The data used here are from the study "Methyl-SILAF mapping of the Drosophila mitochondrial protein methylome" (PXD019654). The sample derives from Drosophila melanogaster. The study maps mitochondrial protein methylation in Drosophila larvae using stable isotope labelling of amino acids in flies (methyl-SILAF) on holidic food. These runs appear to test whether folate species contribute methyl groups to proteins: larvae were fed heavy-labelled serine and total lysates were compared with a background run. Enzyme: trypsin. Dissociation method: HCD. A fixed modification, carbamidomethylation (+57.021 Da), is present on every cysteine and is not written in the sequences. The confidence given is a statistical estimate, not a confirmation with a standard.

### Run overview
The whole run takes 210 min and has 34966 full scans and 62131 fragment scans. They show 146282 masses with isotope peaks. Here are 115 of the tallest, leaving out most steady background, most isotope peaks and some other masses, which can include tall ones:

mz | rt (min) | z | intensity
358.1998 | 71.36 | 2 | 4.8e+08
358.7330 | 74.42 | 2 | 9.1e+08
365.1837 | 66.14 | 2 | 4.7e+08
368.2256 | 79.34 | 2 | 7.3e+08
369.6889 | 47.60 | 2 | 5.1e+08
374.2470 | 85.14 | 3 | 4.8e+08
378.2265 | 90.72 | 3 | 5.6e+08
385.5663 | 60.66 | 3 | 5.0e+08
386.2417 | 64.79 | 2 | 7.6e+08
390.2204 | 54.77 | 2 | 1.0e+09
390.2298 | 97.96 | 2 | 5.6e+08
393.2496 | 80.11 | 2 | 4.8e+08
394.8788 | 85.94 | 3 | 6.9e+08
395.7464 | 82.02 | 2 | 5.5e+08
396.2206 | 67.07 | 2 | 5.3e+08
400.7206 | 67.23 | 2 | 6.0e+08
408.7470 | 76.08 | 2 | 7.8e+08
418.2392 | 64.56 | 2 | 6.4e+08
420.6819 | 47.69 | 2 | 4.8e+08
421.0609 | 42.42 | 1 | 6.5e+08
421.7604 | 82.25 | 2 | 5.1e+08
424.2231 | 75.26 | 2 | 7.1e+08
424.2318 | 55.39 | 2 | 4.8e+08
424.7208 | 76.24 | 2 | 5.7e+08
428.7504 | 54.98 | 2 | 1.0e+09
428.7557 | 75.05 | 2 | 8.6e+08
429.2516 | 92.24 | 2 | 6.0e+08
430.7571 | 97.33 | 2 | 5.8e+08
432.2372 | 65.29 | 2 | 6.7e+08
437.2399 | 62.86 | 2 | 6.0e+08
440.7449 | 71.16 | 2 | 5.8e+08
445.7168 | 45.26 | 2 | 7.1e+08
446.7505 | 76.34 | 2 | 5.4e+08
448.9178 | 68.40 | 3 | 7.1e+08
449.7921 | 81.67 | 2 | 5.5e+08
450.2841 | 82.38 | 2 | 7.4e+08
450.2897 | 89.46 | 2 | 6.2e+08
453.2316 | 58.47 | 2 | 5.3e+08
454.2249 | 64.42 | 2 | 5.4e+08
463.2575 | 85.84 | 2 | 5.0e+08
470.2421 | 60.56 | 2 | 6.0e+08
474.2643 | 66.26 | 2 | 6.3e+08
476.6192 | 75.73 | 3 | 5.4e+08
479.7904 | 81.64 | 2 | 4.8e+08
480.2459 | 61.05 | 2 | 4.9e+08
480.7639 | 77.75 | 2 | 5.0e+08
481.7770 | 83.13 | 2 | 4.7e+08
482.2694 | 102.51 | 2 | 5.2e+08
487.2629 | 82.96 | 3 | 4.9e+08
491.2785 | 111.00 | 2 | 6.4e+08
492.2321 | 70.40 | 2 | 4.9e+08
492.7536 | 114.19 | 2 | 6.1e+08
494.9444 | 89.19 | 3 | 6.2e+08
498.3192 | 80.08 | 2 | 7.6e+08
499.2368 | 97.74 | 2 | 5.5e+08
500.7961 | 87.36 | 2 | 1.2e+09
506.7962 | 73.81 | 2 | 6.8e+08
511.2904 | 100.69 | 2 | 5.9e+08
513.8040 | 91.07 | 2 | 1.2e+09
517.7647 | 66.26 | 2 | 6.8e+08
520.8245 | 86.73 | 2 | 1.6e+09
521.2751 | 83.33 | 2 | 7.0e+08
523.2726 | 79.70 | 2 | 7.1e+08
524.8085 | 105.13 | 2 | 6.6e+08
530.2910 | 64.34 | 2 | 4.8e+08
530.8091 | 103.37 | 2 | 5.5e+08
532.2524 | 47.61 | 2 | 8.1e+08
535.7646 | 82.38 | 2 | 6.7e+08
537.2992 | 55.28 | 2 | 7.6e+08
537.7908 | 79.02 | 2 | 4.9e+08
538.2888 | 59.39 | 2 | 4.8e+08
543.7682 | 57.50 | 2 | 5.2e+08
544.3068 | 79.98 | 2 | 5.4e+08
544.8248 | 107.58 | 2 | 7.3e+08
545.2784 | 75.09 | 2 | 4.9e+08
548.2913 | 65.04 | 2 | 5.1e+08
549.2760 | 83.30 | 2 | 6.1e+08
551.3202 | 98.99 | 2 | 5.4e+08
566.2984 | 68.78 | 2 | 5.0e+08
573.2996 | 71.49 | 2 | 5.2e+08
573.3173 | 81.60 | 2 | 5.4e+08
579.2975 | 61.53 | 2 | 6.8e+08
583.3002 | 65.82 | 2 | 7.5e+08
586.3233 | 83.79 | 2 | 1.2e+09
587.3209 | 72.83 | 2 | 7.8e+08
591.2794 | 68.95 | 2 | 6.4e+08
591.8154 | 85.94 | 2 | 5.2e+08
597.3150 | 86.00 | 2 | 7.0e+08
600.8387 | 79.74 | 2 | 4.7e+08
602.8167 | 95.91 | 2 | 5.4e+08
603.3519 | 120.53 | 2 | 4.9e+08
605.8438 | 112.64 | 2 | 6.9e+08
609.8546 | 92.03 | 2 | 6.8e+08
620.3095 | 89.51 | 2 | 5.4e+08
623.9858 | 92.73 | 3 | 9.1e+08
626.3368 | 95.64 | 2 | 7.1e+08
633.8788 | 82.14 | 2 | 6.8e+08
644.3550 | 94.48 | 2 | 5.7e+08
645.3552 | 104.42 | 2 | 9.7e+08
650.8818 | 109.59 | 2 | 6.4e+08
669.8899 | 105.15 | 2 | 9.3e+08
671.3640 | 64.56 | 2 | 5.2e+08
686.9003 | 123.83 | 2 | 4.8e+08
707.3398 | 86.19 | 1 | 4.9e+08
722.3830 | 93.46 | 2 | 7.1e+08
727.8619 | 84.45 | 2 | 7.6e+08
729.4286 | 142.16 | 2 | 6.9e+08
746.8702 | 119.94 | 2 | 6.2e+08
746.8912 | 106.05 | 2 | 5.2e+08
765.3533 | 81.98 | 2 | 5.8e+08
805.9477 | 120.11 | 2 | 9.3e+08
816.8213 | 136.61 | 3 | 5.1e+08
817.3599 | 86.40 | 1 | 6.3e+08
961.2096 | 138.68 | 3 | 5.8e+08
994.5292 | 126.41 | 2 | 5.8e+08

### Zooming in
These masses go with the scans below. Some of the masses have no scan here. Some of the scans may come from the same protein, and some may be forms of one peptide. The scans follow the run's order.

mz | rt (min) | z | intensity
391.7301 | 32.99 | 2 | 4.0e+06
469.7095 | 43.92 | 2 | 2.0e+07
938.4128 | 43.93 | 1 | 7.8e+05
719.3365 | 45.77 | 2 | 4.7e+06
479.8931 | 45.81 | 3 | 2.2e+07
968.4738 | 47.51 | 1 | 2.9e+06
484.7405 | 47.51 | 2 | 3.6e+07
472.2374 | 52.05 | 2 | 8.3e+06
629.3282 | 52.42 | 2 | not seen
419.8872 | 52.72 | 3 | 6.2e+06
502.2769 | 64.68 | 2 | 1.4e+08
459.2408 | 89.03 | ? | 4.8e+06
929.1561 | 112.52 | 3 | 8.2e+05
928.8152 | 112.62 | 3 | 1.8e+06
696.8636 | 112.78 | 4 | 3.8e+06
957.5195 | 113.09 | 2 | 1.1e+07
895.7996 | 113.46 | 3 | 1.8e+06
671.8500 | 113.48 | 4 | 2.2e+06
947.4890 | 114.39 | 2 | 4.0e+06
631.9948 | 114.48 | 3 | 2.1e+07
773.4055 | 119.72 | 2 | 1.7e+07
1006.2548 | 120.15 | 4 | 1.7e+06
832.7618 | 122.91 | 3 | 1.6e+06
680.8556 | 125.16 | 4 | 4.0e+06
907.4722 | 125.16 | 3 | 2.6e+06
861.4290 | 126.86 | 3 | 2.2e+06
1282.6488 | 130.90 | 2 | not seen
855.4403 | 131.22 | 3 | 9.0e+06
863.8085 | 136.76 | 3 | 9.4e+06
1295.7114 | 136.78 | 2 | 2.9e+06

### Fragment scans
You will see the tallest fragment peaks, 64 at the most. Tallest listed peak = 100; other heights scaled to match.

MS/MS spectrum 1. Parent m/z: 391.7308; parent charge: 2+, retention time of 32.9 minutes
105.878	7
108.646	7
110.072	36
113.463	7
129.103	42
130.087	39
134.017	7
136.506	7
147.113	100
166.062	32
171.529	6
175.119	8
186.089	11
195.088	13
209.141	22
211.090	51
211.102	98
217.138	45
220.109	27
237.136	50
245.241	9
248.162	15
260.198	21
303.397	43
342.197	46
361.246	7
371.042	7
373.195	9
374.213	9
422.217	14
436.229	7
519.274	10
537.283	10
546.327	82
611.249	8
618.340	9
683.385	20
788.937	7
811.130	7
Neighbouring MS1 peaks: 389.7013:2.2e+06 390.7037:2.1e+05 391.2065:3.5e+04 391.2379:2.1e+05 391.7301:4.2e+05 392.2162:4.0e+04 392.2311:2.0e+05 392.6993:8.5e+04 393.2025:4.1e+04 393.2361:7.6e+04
Peak annotations: imm H at 110.07; y1-18 at 129.10; y1-17 at 130.09; y1 at 147.11; int. GQ at 186.09; int. HG at 195.09; a2 at 209.14; b2 at 237.14; y2 at 248.16; y6^2+ at 342.20; y3 at 361.25; b4 at 422.22; int. HGQL at 436.23; y5 at 546.33; b6-18 at 618.34; y6 at 683.39
Proposed sequence: VHGQLTK (0.99)

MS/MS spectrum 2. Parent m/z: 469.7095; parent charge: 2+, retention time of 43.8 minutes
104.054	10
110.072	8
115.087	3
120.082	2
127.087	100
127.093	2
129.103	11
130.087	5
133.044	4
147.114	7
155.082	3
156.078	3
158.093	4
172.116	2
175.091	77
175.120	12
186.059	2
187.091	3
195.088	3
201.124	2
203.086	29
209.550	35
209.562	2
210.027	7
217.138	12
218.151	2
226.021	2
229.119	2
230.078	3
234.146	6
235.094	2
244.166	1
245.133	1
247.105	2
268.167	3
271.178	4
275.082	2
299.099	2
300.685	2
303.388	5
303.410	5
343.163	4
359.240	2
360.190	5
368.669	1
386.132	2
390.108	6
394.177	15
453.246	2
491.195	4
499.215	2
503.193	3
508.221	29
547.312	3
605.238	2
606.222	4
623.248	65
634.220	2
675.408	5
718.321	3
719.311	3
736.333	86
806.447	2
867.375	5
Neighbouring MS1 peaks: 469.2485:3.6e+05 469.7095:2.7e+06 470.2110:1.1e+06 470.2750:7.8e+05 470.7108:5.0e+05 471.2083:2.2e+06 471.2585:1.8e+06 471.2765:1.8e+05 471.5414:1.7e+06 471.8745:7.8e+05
Peak annotations: imm M at 104.05; y1-18 at 129.10; y1-17 at 130.09; imm C(cam) at 133.04; y1 at 147.11; a2 at 175.09; int. ID-28 at 201.12; b2 at 203.09; int. MI-28 at 217.14; int. ID at 229.12; int. DN at 230.08; y2 at 234.15; int. MI at 245.13; int. NC at 275.08; int. IDN at 343.16; y6^2+ at 368.67; int. DNC at 390.11; y3 at 394.18; y4-17 at 491.20; int. IDNC at 503.19; y4 at 508.22; y5-18 at 605.24; y5-17 at 606.22; y5 at 623.25; y6-18 at 718.32; y6-17 at 719.31; y6 at 736.33; y7 at 867.38
Proposed sequence: AMIDNCSK (0.99)

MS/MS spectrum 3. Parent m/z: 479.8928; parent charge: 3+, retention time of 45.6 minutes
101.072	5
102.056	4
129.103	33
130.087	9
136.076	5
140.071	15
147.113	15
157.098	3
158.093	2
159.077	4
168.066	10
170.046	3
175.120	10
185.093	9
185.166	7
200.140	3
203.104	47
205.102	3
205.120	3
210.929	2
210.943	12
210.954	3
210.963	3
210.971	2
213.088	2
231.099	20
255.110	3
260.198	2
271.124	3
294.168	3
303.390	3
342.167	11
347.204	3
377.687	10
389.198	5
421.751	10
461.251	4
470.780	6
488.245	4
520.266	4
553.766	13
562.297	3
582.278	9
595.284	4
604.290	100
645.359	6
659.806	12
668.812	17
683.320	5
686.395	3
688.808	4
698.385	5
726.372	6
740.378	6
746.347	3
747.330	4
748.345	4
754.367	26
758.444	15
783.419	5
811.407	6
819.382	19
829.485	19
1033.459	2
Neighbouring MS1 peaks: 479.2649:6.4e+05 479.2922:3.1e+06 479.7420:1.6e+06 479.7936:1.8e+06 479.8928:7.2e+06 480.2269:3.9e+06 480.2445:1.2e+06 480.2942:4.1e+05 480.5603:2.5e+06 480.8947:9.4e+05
Peak annotations: imm E at 102.06; y1-17 at 158.09; y1 at 175.12; a2 at 203.10; b2-18 at 213.09; b2 at 231.10; y3 at 347.20; int. TMR at 389.20; y4 at 461.25; y8^2+ at 488.25; y9^2+ at 553.77; y5 at 562.30; y10-18^2+ at 595.28; y10^2+ at 604.29; y11-18^2+ at 659.81; y11^2+ at 668.81; y7 at 819.38
Proposed sequence: TETMRPCTNATR (0.99)
Another precursor seems to contribute: KALEQQIK/2 at m/z 479.29, with y1 at 147.11; b2 at 200.14; y2 at 260.20; y5 at 645.36; b6 at 698.39; y6 at 758.44; y7 at 829.49

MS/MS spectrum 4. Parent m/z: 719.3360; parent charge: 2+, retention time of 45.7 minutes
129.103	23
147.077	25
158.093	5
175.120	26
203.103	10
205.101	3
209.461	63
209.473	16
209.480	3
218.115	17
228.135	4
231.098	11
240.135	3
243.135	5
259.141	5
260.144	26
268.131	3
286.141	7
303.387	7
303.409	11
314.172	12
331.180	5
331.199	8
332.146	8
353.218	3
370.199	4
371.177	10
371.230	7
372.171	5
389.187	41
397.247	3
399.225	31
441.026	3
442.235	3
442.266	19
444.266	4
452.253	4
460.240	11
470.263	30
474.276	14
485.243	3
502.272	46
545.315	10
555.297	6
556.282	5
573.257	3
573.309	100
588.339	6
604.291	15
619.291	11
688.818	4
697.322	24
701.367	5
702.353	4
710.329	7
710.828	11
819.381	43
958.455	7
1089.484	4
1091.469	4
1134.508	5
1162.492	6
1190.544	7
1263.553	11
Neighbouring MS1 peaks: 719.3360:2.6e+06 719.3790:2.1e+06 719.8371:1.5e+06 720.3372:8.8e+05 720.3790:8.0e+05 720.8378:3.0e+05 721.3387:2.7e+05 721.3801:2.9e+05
Same neutral mass as scan 3, at another charge and at about the same time. Shared peaks include that scan's b2, y1, y7 and y10^2+.
Peak annotations: y1-17 at 158.09; y1 at 175.12; a2 at 203.10; b2 at 231.10; y2-17 at 259.14; b3 at 332.15; y10^2+ at 604.29; b5 at 619.29; parent-18^2+ at 710.33; parent-17^2+ at 710.83; y7 at 819.38; y8-17 at 958.46; b9 at 1091.47; y10-17 at 1190.54; b11 at 1263.55
Proposed sequence: TETMRPCTNATR (0.99)

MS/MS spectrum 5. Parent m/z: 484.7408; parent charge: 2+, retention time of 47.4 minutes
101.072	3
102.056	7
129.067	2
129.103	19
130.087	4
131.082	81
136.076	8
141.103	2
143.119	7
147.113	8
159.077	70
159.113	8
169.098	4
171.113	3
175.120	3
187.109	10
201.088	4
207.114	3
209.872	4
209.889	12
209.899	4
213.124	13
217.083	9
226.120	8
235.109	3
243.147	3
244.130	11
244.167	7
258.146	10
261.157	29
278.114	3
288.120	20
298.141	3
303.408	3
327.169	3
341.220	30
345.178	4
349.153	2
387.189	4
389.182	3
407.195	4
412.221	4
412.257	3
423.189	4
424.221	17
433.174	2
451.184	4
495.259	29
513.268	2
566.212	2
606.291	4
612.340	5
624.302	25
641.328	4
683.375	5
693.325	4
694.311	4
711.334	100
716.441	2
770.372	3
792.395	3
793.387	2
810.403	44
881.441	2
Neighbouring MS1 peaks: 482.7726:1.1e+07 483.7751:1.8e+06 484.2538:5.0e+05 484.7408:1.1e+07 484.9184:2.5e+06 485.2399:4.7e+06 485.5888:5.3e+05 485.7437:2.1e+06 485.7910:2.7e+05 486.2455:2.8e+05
Peak annotations: imm E at 102.06; y1-18 at 129.10; y1-17 at 130.09; a2 at 131.08; imm Y at 136.08; int. AV-28 at 143.12; y1 at 147.11; b2 at 159.08; int. VS-28 at 159.11; int. VS-18 at 169.10; int. AV at 171.11; int. VS at 187.11; int. EA at 201.09; int. AY-28 at 207.11; int. SE at 217.08; int. AY at 235.11; y2-18 at 243.15; y2-17 at 244.13; b3 at 258.15; y2 at 261.16; int. YN at 278.11; int. SEA at 288.12; b4-18 at 327.17; b4 at 345.18; int. AYN at 349.15; int. AVSE at 387.19; y3-17 at 407.20; y3 at 424.22; int. SEAY at 451.18; y4 at 495.26; y5-18 at 606.29; y5 at 624.30; y6-18 at 693.33; y6-17 at 694.31; y6 at 711.33; y7-18 at 792.40; y7 at 810.40; y8 at 881.44
Proposed sequence: SAVSEAYNK (0.99)

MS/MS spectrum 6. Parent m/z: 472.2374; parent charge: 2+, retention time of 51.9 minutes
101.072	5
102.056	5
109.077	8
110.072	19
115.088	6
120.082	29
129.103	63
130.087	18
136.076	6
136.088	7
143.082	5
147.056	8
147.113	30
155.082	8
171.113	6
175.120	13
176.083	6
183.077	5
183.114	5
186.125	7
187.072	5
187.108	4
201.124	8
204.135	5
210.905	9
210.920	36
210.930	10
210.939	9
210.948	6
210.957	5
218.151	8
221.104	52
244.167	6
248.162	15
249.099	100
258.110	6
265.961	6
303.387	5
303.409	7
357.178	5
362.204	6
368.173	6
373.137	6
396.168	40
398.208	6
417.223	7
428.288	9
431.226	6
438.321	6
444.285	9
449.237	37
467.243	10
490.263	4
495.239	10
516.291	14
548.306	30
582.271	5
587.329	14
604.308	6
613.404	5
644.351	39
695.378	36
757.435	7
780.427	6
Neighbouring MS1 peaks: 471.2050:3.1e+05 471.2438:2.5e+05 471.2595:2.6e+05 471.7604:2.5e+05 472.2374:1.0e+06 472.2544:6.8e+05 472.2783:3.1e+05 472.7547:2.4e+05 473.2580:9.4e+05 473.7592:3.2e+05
Peak annotations: imm Q at 101.07; imm H at 110.07; imm F at 120.08; y1-18 at 129.10; y1-17 at 130.09; y1 at 147.11; int. VS at 187.11; a2 at 221.10; y2 at 248.16; b2 at 249.10; y3 at 362.20; a3 at 368.17; b3 at 396.17; y4-18 at 431.23; y4 at 449.24; a4 at 467.24; b4 at 495.24; y5 at 548.31; b5 at 582.27; y6 at 695.38
Proposed sequence: (pyro)-QHFVSNTK (0.99)

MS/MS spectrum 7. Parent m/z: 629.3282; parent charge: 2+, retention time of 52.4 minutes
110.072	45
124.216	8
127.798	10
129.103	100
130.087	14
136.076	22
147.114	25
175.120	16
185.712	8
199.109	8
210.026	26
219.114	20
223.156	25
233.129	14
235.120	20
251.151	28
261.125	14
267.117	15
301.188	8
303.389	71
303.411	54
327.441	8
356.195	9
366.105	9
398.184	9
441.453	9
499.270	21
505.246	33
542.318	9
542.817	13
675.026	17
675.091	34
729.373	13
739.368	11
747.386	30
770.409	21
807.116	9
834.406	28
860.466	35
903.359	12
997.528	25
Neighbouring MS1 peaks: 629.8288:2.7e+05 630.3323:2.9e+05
Peak annotations: imm H at 110.07; y1-18 at 129.10; y1-17 at 130.09; imm Y at 136.08; y1 at 147.11; a2 at 233.13; b2 at 261.13; b3 at 398.18; y8^2+ at 499.27; y4 at 505.25; y6-18 at 729.37; y6 at 747.39; y7 at 860.47; y8 at 997.53
Proposed sequence: YPHINKPTCK (0.98)

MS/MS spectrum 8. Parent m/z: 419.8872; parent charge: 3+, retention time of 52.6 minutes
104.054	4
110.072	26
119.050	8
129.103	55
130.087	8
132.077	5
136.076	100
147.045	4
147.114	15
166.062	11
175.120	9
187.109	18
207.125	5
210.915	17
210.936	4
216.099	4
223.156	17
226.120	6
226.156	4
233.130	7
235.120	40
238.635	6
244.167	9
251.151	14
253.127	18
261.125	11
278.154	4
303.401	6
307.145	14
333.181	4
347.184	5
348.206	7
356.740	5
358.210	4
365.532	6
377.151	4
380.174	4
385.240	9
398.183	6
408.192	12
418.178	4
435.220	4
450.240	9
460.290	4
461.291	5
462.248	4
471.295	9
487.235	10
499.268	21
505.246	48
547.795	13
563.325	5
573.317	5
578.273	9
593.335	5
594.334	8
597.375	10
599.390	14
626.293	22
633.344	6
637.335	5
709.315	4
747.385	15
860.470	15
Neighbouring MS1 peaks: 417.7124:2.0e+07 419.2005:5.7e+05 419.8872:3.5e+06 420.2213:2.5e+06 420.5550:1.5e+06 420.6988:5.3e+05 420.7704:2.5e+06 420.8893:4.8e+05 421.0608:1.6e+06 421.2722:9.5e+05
The same neutral mass as scan 7, in a different charge state and at about the same time. The peaks in common include scan 7's b2, b3, y1, y4, y6, y7 and y8^2+.
Peak annotations: imm H at 110.07; y1-18 at 129.10; y1-17 at 130.09; imm Y at 136.08; y1 at 147.11; int. PH-28 at 207.13; int. HI-28 at 223.16; int. KP at 226.16; a2 at 233.13; int. PH at 235.12; int. HI at 251.15; y4^2+ at 253.13; b2 at 261.13; y2 at 307.15; y8^3+ at 333.18; int. PHI at 348.21; y9^3+ at 365.53; b3-18 at 380.17; b3 at 398.18; y3 at 408.19; int. PHIN at 462.25; y4-18 at 487.24; y8^2+ at 499.27; y4 at 505.25; y9^2+ at 547.80; y5 at 633.34; y6 at 747.39; y7 at 860.47
Proposed sequence: YPHINKPTCK (0.99)
Another precursor seems to contribute: AGLKINPK/2 at m/z 420.77, with y2 at 244.17; y3 at 358.21; y4 at 471.30; b6 at 597.38; y5 at 599.39

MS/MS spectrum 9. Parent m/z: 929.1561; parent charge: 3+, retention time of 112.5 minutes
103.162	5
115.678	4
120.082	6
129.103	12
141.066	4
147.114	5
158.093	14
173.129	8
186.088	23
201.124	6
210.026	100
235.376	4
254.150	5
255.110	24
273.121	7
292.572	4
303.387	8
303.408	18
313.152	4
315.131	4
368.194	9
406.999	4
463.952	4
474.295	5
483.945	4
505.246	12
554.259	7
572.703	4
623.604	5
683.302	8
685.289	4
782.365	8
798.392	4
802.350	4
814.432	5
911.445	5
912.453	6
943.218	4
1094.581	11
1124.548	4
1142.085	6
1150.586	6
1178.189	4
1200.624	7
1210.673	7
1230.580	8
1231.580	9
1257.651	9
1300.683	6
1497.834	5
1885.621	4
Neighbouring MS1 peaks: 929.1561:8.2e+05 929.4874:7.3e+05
Peak annotations: y1-18 at 129.10; y1 at 147.11; a2 at 158.09; b2 at 186.09; b3-18 at 255.11; b3 at 273.12; b4-18 at 368.19; y4 at 505.25; y9 at 1094.58; y19^2+ at 1150.59; y10 at 1257.65
Proposed sequence: NASIVDNLDMNVLKYPHINKPTCK selected as M+1 (0.85); or none of these (0.15)

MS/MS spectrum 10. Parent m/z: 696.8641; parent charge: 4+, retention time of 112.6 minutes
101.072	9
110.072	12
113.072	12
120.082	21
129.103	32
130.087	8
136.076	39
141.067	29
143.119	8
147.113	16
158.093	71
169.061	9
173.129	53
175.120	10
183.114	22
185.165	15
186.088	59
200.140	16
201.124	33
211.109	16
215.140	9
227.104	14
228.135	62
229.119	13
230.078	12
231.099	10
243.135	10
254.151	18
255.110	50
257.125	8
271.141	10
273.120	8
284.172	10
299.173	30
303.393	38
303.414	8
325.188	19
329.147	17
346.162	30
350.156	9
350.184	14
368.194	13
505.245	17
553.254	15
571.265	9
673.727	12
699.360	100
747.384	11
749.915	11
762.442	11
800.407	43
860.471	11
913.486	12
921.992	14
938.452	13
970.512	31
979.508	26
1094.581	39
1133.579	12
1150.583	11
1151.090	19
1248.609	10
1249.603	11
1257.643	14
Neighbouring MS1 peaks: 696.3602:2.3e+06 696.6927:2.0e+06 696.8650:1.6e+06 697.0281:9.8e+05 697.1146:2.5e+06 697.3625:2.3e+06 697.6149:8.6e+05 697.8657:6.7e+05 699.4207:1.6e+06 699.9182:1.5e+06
Relative to scan 7, the neutral mass is about 1526.79 Da heavier. The peaks in common include scan 7's y1, y4, y6 and y7.
Peak annotations: imm H at 110.07; y1-18 at 129.10; y1-17 at 130.09; imm Y at 136.08; y1 at 147.11; a2 at 158.09; b2-17 at 169.06; b2 at 186.09; b3-18 at 255.11; b3 at 273.12; int. VDN at 329.15; b4-18 at 368.19; y4 at 505.25; y6 at 747.38; y12^2+ at 749.92; y20^3+ at 800.41; y7 at 860.47; y15-17^2+ at 913.49; y15^2+ at 921.99; y16^2+ at 979.51; y9 at 1094.58; y19^2+ at 1150.58; y19^2+ iso1 at 1151.09; y10 at 1257.64
Proposed sequence: NASIVDNLDMNVLKYPHINKPTCK (0.99)
Another precursor seems to contribute: LNAAQVELDYGLTPGNFHK/3 at m/z 696.36, with b2 at 228.14; y2 at 284.17; b3 at 299.17; y6 at 699.36; y9 at 970.51; y10 at 1133.58; y11 at 1248.61

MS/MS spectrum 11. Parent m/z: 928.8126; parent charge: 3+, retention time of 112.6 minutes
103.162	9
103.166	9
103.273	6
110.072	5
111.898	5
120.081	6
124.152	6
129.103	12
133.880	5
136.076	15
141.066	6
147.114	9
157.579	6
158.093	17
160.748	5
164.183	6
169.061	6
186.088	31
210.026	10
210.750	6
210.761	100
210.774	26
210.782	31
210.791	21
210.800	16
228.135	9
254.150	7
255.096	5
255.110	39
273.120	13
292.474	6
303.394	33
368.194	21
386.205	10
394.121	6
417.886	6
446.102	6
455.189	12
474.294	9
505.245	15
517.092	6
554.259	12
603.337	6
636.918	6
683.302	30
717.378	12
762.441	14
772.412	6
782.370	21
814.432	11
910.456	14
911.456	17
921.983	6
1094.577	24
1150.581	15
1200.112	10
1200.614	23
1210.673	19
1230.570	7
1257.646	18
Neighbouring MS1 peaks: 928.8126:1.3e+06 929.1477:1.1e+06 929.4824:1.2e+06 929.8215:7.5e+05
Same neutral mass as scan 10, at another charge and at about the same time. The peaks in common include that scan's b2, b3, y1, y4, y9, y10, y15^2+ and y19^2+.
Peak annotations: imm H at 110.07; y1-18 at 129.10; imm Y at 136.08; y1 at 147.11; a2 at 158.09; b2-17 at 169.06; b2 at 186.09; b3-18 at 255.11; b3 at 273.12; b4-18 at 368.19; b4 at 386.21; y4 at 505.25; y15^2+ at 921.98; y9 at 1094.58; y19^2+ at 1150.58; y20^2+ at 1200.11; y20^2+ iso1 at 1200.61; y10 at 1257.65
Proposed sequence: NASIVDNLDMNVLKYPHINKPTCK (0.90)

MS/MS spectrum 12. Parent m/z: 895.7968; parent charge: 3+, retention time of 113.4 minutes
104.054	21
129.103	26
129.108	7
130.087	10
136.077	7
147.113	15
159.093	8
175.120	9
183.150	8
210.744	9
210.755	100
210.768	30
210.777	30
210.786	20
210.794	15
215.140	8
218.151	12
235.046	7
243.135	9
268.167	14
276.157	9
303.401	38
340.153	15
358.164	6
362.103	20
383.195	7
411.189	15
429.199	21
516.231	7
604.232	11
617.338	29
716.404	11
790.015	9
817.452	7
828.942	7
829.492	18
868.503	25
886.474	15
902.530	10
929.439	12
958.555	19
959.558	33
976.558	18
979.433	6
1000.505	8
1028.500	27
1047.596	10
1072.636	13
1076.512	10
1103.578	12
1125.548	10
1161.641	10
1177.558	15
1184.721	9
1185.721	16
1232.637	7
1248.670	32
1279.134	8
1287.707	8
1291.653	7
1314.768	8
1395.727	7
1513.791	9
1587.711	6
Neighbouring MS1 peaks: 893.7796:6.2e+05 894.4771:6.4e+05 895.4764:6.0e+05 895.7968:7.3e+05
Peak annotations: y1-18 at 129.10; y1-17 at 130.09; y1 at 147.11; imm W at 159.09; y2 at 218.15; y15^2+ at 828.94; b9 at 929.44; a10 at 1000.51; b10 at 1028.50; y9 at 1076.51; b11 at 1125.55; y10 at 1177.56
Proposed sequence: LDADREAASVPLGVLTSGQRDEWAK selected as M+1 (0.90)

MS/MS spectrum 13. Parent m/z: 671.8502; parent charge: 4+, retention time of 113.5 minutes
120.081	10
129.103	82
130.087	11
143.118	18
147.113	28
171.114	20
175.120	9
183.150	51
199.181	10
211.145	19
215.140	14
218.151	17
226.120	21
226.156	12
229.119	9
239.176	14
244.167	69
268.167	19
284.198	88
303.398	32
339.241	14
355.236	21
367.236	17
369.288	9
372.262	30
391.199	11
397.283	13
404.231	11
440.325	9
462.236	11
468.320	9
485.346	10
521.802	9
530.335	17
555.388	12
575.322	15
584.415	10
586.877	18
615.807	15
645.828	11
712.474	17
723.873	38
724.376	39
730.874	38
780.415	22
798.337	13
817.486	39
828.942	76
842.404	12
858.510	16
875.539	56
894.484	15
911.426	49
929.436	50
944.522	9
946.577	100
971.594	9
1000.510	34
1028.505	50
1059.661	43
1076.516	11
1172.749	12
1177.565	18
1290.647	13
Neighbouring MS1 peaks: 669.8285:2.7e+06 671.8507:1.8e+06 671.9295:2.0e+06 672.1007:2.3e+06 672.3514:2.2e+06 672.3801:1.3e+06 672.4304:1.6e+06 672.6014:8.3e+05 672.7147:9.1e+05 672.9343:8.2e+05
Peak annotations: y1-18 at 129.10; y1-17 at 130.09; y1 at 147.11; y2 at 218.15; b2 at 229.12; int. PLG at 268.17; int. VPLG at 367.24; y3 at 404.23; y11^2+ at 645.83; y13^2+ at 723.87; y13^2+ iso1 at 724.38; y14^2+ at 780.42; y15^2+ at 828.94; b8 at 842.40; b9-18 at 911.43; b9 at 929.44; a10 at 1000.51; b10 at 1028.51; y9 at 1076.52; y10 at 1177.57; y11 at 1290.65
Proposed sequence: LDADREAASVPLGVLTSGQRDEWAK (0.99)

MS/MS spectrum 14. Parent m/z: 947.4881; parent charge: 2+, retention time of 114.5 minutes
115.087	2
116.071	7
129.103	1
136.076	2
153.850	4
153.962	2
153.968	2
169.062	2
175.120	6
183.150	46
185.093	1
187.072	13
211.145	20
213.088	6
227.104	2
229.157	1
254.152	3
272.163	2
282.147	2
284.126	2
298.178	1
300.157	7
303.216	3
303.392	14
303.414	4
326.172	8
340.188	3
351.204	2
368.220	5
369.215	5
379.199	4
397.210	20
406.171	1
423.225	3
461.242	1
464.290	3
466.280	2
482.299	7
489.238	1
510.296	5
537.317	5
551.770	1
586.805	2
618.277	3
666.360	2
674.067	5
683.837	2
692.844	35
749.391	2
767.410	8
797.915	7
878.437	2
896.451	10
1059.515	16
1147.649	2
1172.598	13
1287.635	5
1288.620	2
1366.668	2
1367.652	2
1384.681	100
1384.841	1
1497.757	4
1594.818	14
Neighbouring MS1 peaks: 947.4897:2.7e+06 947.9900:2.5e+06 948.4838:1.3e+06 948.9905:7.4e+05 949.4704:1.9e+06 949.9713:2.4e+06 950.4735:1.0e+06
Peak annotations: imm Y at 136.08; b2-18 at 169.06; y1 at 175.12; int. IP-28 at 183.15; int. PD-28 at 185.09; b2 at 187.07; int. IP at 211.15; int. PD at 213.09; a3 at 272.16; b3-18 at 282.15; b3 at 300.16; y2 at 303.22; int. IPD at 326.17; a4 at 369.22; b4-18 at 379.20; b4 at 397.21; int. PIPD at 423.23; y3 at 466.28; a5 at 482.30; int. PDLY at 489.24; b5 at 510.30; y4 at 537.32; y9^2+ at 586.81; int. PDLYE at 618.28; y5 at 666.36; y11-18^2+ at 683.84; y11^2+ at 692.84; y12^2+ at 749.39; y6 at 767.41; y13^2+ at 797.92; y7-18 at 878.44; y7 at 896.45; y8 at 1059.52; y9 at 1172.60; y10 at 1287.64; y11-18 at 1366.67; y11-17 at 1367.65; y11 at 1384.68; y12 at 1497.76; y13 at 1594.82
Proposed sequence: EGIPIPDLYETEAYKR (0.99)

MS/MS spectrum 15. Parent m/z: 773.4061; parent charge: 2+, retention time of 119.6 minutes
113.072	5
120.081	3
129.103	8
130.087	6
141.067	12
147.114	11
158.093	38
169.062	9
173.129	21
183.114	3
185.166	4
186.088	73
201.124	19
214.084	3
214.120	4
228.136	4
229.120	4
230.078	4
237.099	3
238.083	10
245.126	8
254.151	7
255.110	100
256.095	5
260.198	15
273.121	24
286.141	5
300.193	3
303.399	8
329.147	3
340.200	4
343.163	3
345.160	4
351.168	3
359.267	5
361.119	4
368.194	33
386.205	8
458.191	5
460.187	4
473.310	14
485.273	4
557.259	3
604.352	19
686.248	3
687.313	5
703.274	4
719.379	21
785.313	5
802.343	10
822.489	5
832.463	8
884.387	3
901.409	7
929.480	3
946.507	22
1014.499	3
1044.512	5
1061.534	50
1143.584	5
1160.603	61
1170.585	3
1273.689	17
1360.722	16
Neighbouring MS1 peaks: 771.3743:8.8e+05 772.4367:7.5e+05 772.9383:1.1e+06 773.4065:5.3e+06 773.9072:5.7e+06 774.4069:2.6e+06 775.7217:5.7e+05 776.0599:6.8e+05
Compared with scan 11, the neutral mass is about 1238.62 Da lighter. Shared peaks include scan 11's b2, b3, b4 and y1.
Peak annotations: y1-18 at 129.10; y1-17 at 130.09; y1 at 147.11; a2 at 158.09; b2-17 at 169.06; int. SI-28 at 173.13; int. SI-18 at 183.11; b2 at 186.09; int. SI at 201.12; int. NV at 214.12; int. NL at 228.14; int. LD at 229.12; int. DN at 230.08; a3 at 245.13; b3-18 at 255.11; b3-17 at 256.10; y2 at 260.20; b3 at 273.12; int. SIV at 300.19; int. VDN at 329.15; int. DNL at 343.16; int. MNV at 345.16; y3 at 359.27; int. DMN at 361.12; b4-18 at 368.19; b4 at 386.21; int. DNLD at 458.19; int. DMNV at 460.19; y4 at 473.31; b5 at 485.27; y5 at 604.35; y6 at 719.38; y7 at 832.46; y8-17 at 929.48; y8 at 946.51; y9-17 at 1044.51; y9 at 1061.53; y10-17 at 1143.58; y10 at 1160.60; y11 at 1273.69; y12 at 1360.72
Proposed sequence: NASIVDNLDMNVLK (0.99)

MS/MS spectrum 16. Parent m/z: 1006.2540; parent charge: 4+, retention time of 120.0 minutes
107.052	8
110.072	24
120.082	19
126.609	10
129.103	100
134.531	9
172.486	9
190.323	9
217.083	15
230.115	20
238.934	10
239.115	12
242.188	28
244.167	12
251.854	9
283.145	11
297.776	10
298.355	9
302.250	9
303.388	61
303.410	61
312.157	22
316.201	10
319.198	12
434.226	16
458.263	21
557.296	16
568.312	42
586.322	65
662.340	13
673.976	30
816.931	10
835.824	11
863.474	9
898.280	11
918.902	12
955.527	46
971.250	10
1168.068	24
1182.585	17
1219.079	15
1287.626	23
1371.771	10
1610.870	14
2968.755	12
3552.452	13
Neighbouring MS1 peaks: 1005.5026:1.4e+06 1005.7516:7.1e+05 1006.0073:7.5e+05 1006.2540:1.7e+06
Peak annotations: imm H at 110.07; imm F at 120.08; y1-18 at 129.10; b2 at 217.08; b3-18 at 312.16; y3 at 319.20; y4 at 434.23; b4 at 458.26; b5-18 at 568.31; b5 at 586.32; y6 at 662.34; y21^2+ at 1168.07
Proposed sequence: DTLKQPFVSTETVHTPAEGDFSNVRPINFEIDDATK selected as M+3 (0.45); or DTLKQPFVSTETVHTPAEGDFSNVRPIN(deam)FEIDDATK selected as M+2 (0.05); or DTLKQPFVSTETVHTPAEGDFSN(deam)VRPINFEIDDATK selected as M+2 (0.05); or none of these (0.45)
Either deamidation, or the instrument picked a heavier isotope.

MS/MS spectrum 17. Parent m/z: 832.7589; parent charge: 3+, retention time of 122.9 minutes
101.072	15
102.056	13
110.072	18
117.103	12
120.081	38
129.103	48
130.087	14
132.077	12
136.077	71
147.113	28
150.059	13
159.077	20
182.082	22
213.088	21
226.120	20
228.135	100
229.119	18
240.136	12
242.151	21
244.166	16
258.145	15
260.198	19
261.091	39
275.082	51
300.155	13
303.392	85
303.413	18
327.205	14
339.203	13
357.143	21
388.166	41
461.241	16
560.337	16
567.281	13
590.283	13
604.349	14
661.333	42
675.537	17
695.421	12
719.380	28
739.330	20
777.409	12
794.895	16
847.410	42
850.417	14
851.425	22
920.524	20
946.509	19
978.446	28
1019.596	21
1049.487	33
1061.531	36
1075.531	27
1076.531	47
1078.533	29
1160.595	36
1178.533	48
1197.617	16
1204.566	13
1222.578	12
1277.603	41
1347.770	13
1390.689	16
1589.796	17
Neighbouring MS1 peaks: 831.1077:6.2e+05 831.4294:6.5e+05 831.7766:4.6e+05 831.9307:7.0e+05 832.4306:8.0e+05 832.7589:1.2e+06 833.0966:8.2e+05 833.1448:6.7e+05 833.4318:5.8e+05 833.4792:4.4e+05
Peak annotations: imm E at 102.06; y1-18 at 129.10; y1-17 at 130.09; imm Y at 136.08; y1 at 147.11; b2 at 159.08; b3-18 at 240.14; b3 at 258.15; y2 at 260.20; int. NVL at 327.21; y5 at 604.35; y6 at 719.38; y8 at 946.51; y9 at 1061.53; y10 at 1160.60; b12-18 at 1204.57; b12 at 1222.58
Proposed sequence: SAVSEAYNKNASIVDNLDMNVLK selected as M+1 (0.90)

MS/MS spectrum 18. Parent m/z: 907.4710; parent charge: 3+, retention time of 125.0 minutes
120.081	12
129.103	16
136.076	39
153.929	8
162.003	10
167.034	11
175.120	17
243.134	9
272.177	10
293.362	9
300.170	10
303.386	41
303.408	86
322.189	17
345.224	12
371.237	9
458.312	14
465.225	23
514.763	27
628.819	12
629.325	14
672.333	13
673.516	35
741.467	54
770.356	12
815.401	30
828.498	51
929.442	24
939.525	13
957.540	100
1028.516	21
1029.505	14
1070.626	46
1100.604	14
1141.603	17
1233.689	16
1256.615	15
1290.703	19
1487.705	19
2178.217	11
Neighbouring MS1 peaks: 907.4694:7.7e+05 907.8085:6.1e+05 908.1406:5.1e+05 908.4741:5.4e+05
Peak annotations: imm Y at 136.08; y1 at 175.12; int. IE at 243.13; y3 at 345.22; y7^2+ at 371.24; y4 at 458.31; b8^2+ at 465.23; b9^2+ at 514.76; b11^2+ at 628.82; b11^2+ iso1 at 629.33; b12^2+ at 672.33; y7 at 741.47; b7 at 815.40; y8 at 828.50; b8 at 929.44; y9-18 at 939.53; y9 at 957.54; b9 at 1028.52; y10 at 1070.63; b10 at 1141.60; y11 at 1233.69; b11 at 1256.62; y12 at 1290.70; b14 at 1487.71
Proposed sequence: RGHMYAVNVLDSSGYIESPSVILGR (0.99)

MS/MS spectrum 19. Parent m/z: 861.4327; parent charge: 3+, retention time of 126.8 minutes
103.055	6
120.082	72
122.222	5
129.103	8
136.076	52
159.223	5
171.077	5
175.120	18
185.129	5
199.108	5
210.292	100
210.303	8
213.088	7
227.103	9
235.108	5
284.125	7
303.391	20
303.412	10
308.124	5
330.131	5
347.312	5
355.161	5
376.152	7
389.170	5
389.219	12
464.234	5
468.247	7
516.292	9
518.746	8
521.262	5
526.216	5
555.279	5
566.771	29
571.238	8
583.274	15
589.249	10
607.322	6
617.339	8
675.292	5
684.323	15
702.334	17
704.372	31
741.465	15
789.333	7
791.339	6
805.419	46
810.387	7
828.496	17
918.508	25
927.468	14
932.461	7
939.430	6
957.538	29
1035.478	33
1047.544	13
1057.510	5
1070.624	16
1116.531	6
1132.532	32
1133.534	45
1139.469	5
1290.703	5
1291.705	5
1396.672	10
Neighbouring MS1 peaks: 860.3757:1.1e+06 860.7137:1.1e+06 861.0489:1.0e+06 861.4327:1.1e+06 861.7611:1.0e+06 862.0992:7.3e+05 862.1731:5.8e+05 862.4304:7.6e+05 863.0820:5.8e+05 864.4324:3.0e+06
Peak annotations: imm Y at 136.08; y1 at 175.12; y11^2+ at 617.34; b6 at 675.29; y7 at 741.47; b7 at 789.33; y8 at 828.50; y9 at 957.54; y10 at 1070.62; b10 at 1116.53; y12 at 1290.70; y12 iso1 at 1291.71
Proposed sequence: GHM(ox)YAVNVLDSSGYIESPSVILGR selected as M+2 (0.85); or none of these (0.15)

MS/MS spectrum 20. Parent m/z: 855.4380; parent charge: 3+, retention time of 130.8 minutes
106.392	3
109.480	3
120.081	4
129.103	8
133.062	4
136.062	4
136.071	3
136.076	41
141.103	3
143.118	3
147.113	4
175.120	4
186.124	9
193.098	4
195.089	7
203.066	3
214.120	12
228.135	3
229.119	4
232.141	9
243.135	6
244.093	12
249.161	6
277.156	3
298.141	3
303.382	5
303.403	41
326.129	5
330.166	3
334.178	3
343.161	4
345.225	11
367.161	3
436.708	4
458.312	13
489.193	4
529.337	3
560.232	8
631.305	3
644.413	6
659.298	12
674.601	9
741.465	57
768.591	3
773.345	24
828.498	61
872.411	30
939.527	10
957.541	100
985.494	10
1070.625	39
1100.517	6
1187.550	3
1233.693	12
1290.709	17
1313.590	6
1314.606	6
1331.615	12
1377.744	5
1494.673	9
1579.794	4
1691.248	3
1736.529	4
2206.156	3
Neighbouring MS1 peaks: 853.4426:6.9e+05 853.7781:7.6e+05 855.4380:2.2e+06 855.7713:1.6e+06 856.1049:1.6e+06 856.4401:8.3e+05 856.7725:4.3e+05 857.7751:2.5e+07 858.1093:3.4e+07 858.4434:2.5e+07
Compared with scan 18, the neutral mass is about 156.10 Da lighter. The peaks in common include that scan's y3, y4, y7, y8, y9, y10, y11 and y12. Moved by the same mass, divided by the ion's charge: that scan's b7 to 659.30 (b6 here), b8 to 773.35 (b7 here), b9 to 872.41 (b8 here), b9^2+ to 436.71 (b8^2+ here), b10 to 985.49 (b9 here).
Peak annotations: imm Y at 136.08; y1 at 175.12; int. VN-28 at 186.12; b2 at 195.09; int. DS at 203.07; int. VN at 214.12; int. LD at 229.12; y2 at 232.14; int. IE at 243.14; int. YI-28 at 249.16; int. YI at 277.16; b3 at 326.13; int. IES at 330.17; int. YAV at 334.18; y3 at 345.23; b8^2+ at 436.71; y4 at 458.31; b4 at 489.19; b5 at 560.23; a6 at 631.31; y6 at 644.41; b6 at 659.30; y7 at 741.47; b7 at 773.35; y8 at 828.50; b8 at 872.41; y9-18 at 939.53; y9 at 957.54; b9 at 985.49; y10 at 1070.63; b10 at 1100.52; b11 at 1187.55; y11 at 1233.69; y12 at 1290.71; b13-18 at 1313.59; b13 at 1331.62; y13 at 1377.74; b14 at 1494.67; y15 at 1579.79
Proposed sequence: GHMYAVNVLDSSGYIESPSVILGR (0.99)

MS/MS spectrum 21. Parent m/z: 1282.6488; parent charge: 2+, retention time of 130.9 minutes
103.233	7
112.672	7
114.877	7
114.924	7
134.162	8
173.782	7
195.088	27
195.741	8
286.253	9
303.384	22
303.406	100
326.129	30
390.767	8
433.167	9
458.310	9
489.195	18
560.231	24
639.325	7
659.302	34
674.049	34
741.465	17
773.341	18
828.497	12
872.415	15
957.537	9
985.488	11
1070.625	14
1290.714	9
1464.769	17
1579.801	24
The same neutral mass as scan 20, at another charge and at about the same time. The peaks in common include that scan's b9, y4, y7, y8, y9, y10, y12 and y15.
Peak annotations: b2 at 195.09; b3 at 326.13; y4 at 458.31; b4 at 489.20; b5 at 560.23; b6 at 659.30; y7 at 741.47; b7 at 773.34; y8 at 828.50; b8 at 872.42; y9 at 957.54; b9 at 985.49; y10 at 1070.63; y12 at 1290.71; y14 at 1464.77; y15 at 1579.80
Proposed sequence: GHMYAVNVLDSSGYIESPSVILGR (0.99)

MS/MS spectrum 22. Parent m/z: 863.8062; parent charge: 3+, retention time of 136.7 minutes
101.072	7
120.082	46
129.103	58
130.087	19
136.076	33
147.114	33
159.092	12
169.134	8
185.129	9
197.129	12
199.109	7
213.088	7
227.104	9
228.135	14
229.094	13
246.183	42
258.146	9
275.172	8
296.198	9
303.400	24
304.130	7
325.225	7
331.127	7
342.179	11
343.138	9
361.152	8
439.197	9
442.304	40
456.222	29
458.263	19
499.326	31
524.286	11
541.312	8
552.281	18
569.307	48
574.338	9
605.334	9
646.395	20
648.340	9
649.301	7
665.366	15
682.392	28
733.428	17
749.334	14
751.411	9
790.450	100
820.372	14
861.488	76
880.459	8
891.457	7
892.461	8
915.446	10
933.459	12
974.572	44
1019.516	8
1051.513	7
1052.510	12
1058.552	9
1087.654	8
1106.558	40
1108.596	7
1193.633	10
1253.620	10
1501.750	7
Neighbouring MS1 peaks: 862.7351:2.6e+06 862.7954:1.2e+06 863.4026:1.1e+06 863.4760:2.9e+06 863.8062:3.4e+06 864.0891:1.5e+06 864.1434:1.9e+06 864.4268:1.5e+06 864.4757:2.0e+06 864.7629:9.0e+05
Peak annotations: imm F at 120.08; y1-18 at 129.10; y1-17 at 130.09; y1 at 147.11; int. PV-28 at 169.13; int. AL at 185.13; int. PV at 197.13; b2 at 228.14; int. NN at 229.09; y2 at 246.18; int. LGS at 258.15; int. PVV at 296.20; int. GSDA at 331.13; b3 at 342.18; int. NNN at 343.14; b4-17 at 439.20; y4 at 442.30; b4 at 456.22; y5 at 499.33; a5 at 541.31; b5-17 at 552.28; b5 at 569.31; y6 at 646.40; b6-17 at 665.37; b6 at 682.39; y7 at 733.43; b7-18 at 751.41; y8 at 790.45; y9 at 861.49; y10 at 974.57; b10 at 1058.55; y11 at 1087.65; b15 at 1501.75
Proposed sequence: INNNIISTSTLGSDALLAGSFGPVVK selected as M+1 (0.99)

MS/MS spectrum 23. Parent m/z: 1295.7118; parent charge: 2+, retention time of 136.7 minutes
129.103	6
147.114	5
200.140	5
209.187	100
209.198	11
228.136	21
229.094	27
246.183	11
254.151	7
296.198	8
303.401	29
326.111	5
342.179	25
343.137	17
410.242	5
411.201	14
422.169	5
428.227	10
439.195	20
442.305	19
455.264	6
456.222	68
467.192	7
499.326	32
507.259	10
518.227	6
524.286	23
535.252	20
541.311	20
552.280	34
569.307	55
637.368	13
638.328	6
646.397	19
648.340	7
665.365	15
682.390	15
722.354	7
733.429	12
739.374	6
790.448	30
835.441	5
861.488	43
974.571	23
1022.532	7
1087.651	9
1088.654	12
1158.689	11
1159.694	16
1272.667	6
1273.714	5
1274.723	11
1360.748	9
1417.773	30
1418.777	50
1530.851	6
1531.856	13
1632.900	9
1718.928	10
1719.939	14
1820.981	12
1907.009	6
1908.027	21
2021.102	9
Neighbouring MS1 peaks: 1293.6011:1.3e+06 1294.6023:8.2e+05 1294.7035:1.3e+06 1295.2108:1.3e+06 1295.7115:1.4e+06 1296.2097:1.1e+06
Peak annotations: y1-18 at 129.10; y1 at 147.11; a2 at 200.14; b2 at 228.14; int. NN at 229.09; y2 at 246.18; int. GPV at 254.15; int. PVV at 296.20; b3 at 342.18; int. NNN at 343.14; a4 at 428.23; b4-17 at 439.20; y4 at 442.31; int. NNII at 455.26; b4 at 456.22; y5 at 499.33; a5 at 541.31; b5-17 at 552.28; b5 at 569.31; y13^2+ at 637.37; y6 at 646.40; b6-17 at 665.37; b6 at 682.39; y7 at 733.43; y8 at 790.45; y9 at 861.49; y10 at 974.57; y11 at 1087.65; y11 iso1 at 1088.65; y12 at 1158.69; y12 iso1 at 1159.69; y13 at 1273.71; y13 iso1 at 1274.72; y14 at 1360.75; y15 at 1417.77; y15 iso1 at 1418.78; y16 at 1530.85; y16 iso1 at 1531.86; y18 at 1718.93; y18 iso1 at 1719.94; y20 at 1907.01; y20 iso1 at 1908.03
Proposed sequence: INNNIISTSTLGSDALLAGSFGPVVK selected as M+2 (0.99)

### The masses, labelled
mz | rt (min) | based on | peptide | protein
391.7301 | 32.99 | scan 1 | VHGQLTK | CPT2
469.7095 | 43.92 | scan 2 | AMIDNCSK | CPT2
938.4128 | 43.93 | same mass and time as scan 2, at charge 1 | AMIDNCSK | CPT2
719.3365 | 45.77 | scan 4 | TETMRPCTNATR | CPT2
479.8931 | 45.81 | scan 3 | TETMRPCTNATR | CPT2
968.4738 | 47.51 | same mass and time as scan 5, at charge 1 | SAVSEAYNK | CPT2
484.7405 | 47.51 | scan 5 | SAVSEAYNK | CPT2
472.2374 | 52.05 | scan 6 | (pyro)-QHFVSNTK | CPT2
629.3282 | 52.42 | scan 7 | YPHINKPTCK | CPT2
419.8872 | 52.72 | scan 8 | YPHINKPTCK | CPT2
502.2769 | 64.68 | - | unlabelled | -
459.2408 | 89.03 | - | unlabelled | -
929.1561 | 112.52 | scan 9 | NASIVDNLDMNVLKYPHINKPTCK selected as M+1 | CPT2
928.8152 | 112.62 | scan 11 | NASIVDNLDMNVLKYPHINKPTCK | CPT2
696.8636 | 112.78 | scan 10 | NASIVDNLDMNVLKYPHINKPTCK | CPT2
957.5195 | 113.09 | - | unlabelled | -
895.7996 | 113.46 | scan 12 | LDADREAASVPLGVLTSGQRDEWAK selected as M+1 | CPT2
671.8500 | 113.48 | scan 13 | LDADREAASVPLGVLTSGQRDEWAK | CPT2
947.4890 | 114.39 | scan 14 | EGIPIPDLYETEAYKR | CPT2
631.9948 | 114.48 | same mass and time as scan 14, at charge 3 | EGIPIPDLYETEAYKR | CPT2
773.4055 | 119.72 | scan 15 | NASIVDNLDMNVLK | CPT2
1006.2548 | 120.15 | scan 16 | DTLKQPFVSTETVHTPAEGDFSNVRPINFEIDDATK selected as M+3 (only a guess) | CPT2, if the peptide is right
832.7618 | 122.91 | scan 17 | SAVSEAYNKNASIVDNLDMNVLK selected as M+1 | CPT2
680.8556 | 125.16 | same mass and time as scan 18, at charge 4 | RGHMYAVNVLDSSGYIESPSVILGR | CPT2
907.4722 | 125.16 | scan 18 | RGHMYAVNVLDSSGYIESPSVILGR | CPT2
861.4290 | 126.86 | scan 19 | GHM(ox)YAVNVLDSSGYIESPSVILGR selected as M+2 | CPT2
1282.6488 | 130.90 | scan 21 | GHMYAVNVLDSSGYIESPSVILGR | CPT2
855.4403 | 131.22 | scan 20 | GHMYAVNVLDSSGYIESPSVILGR | CPT2
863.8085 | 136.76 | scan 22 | INNNIISTSTLGSDALLAGSFGPVVK selected as M+1 | CPT2
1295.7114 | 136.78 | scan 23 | INNNIISTSTLGSDALLAGSFGPVVK selected as M+2 | CPT2

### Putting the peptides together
- Scans 1, 2, 3, 4, 5, 6, 7, 8, 9, 10, 11, 12, 13, 14, 15, 17, 18, 19, 20, 21, 22 and 23: 14 peptides of Carnitine palmitoyltransferase 2 (CPT2, Q9VZW7). These scans cover residues 244-268, 275-299, 302-309, 431-463, 505-516, 537-551 and 573-614 of its 667 residues. Scan 16 may belong here too.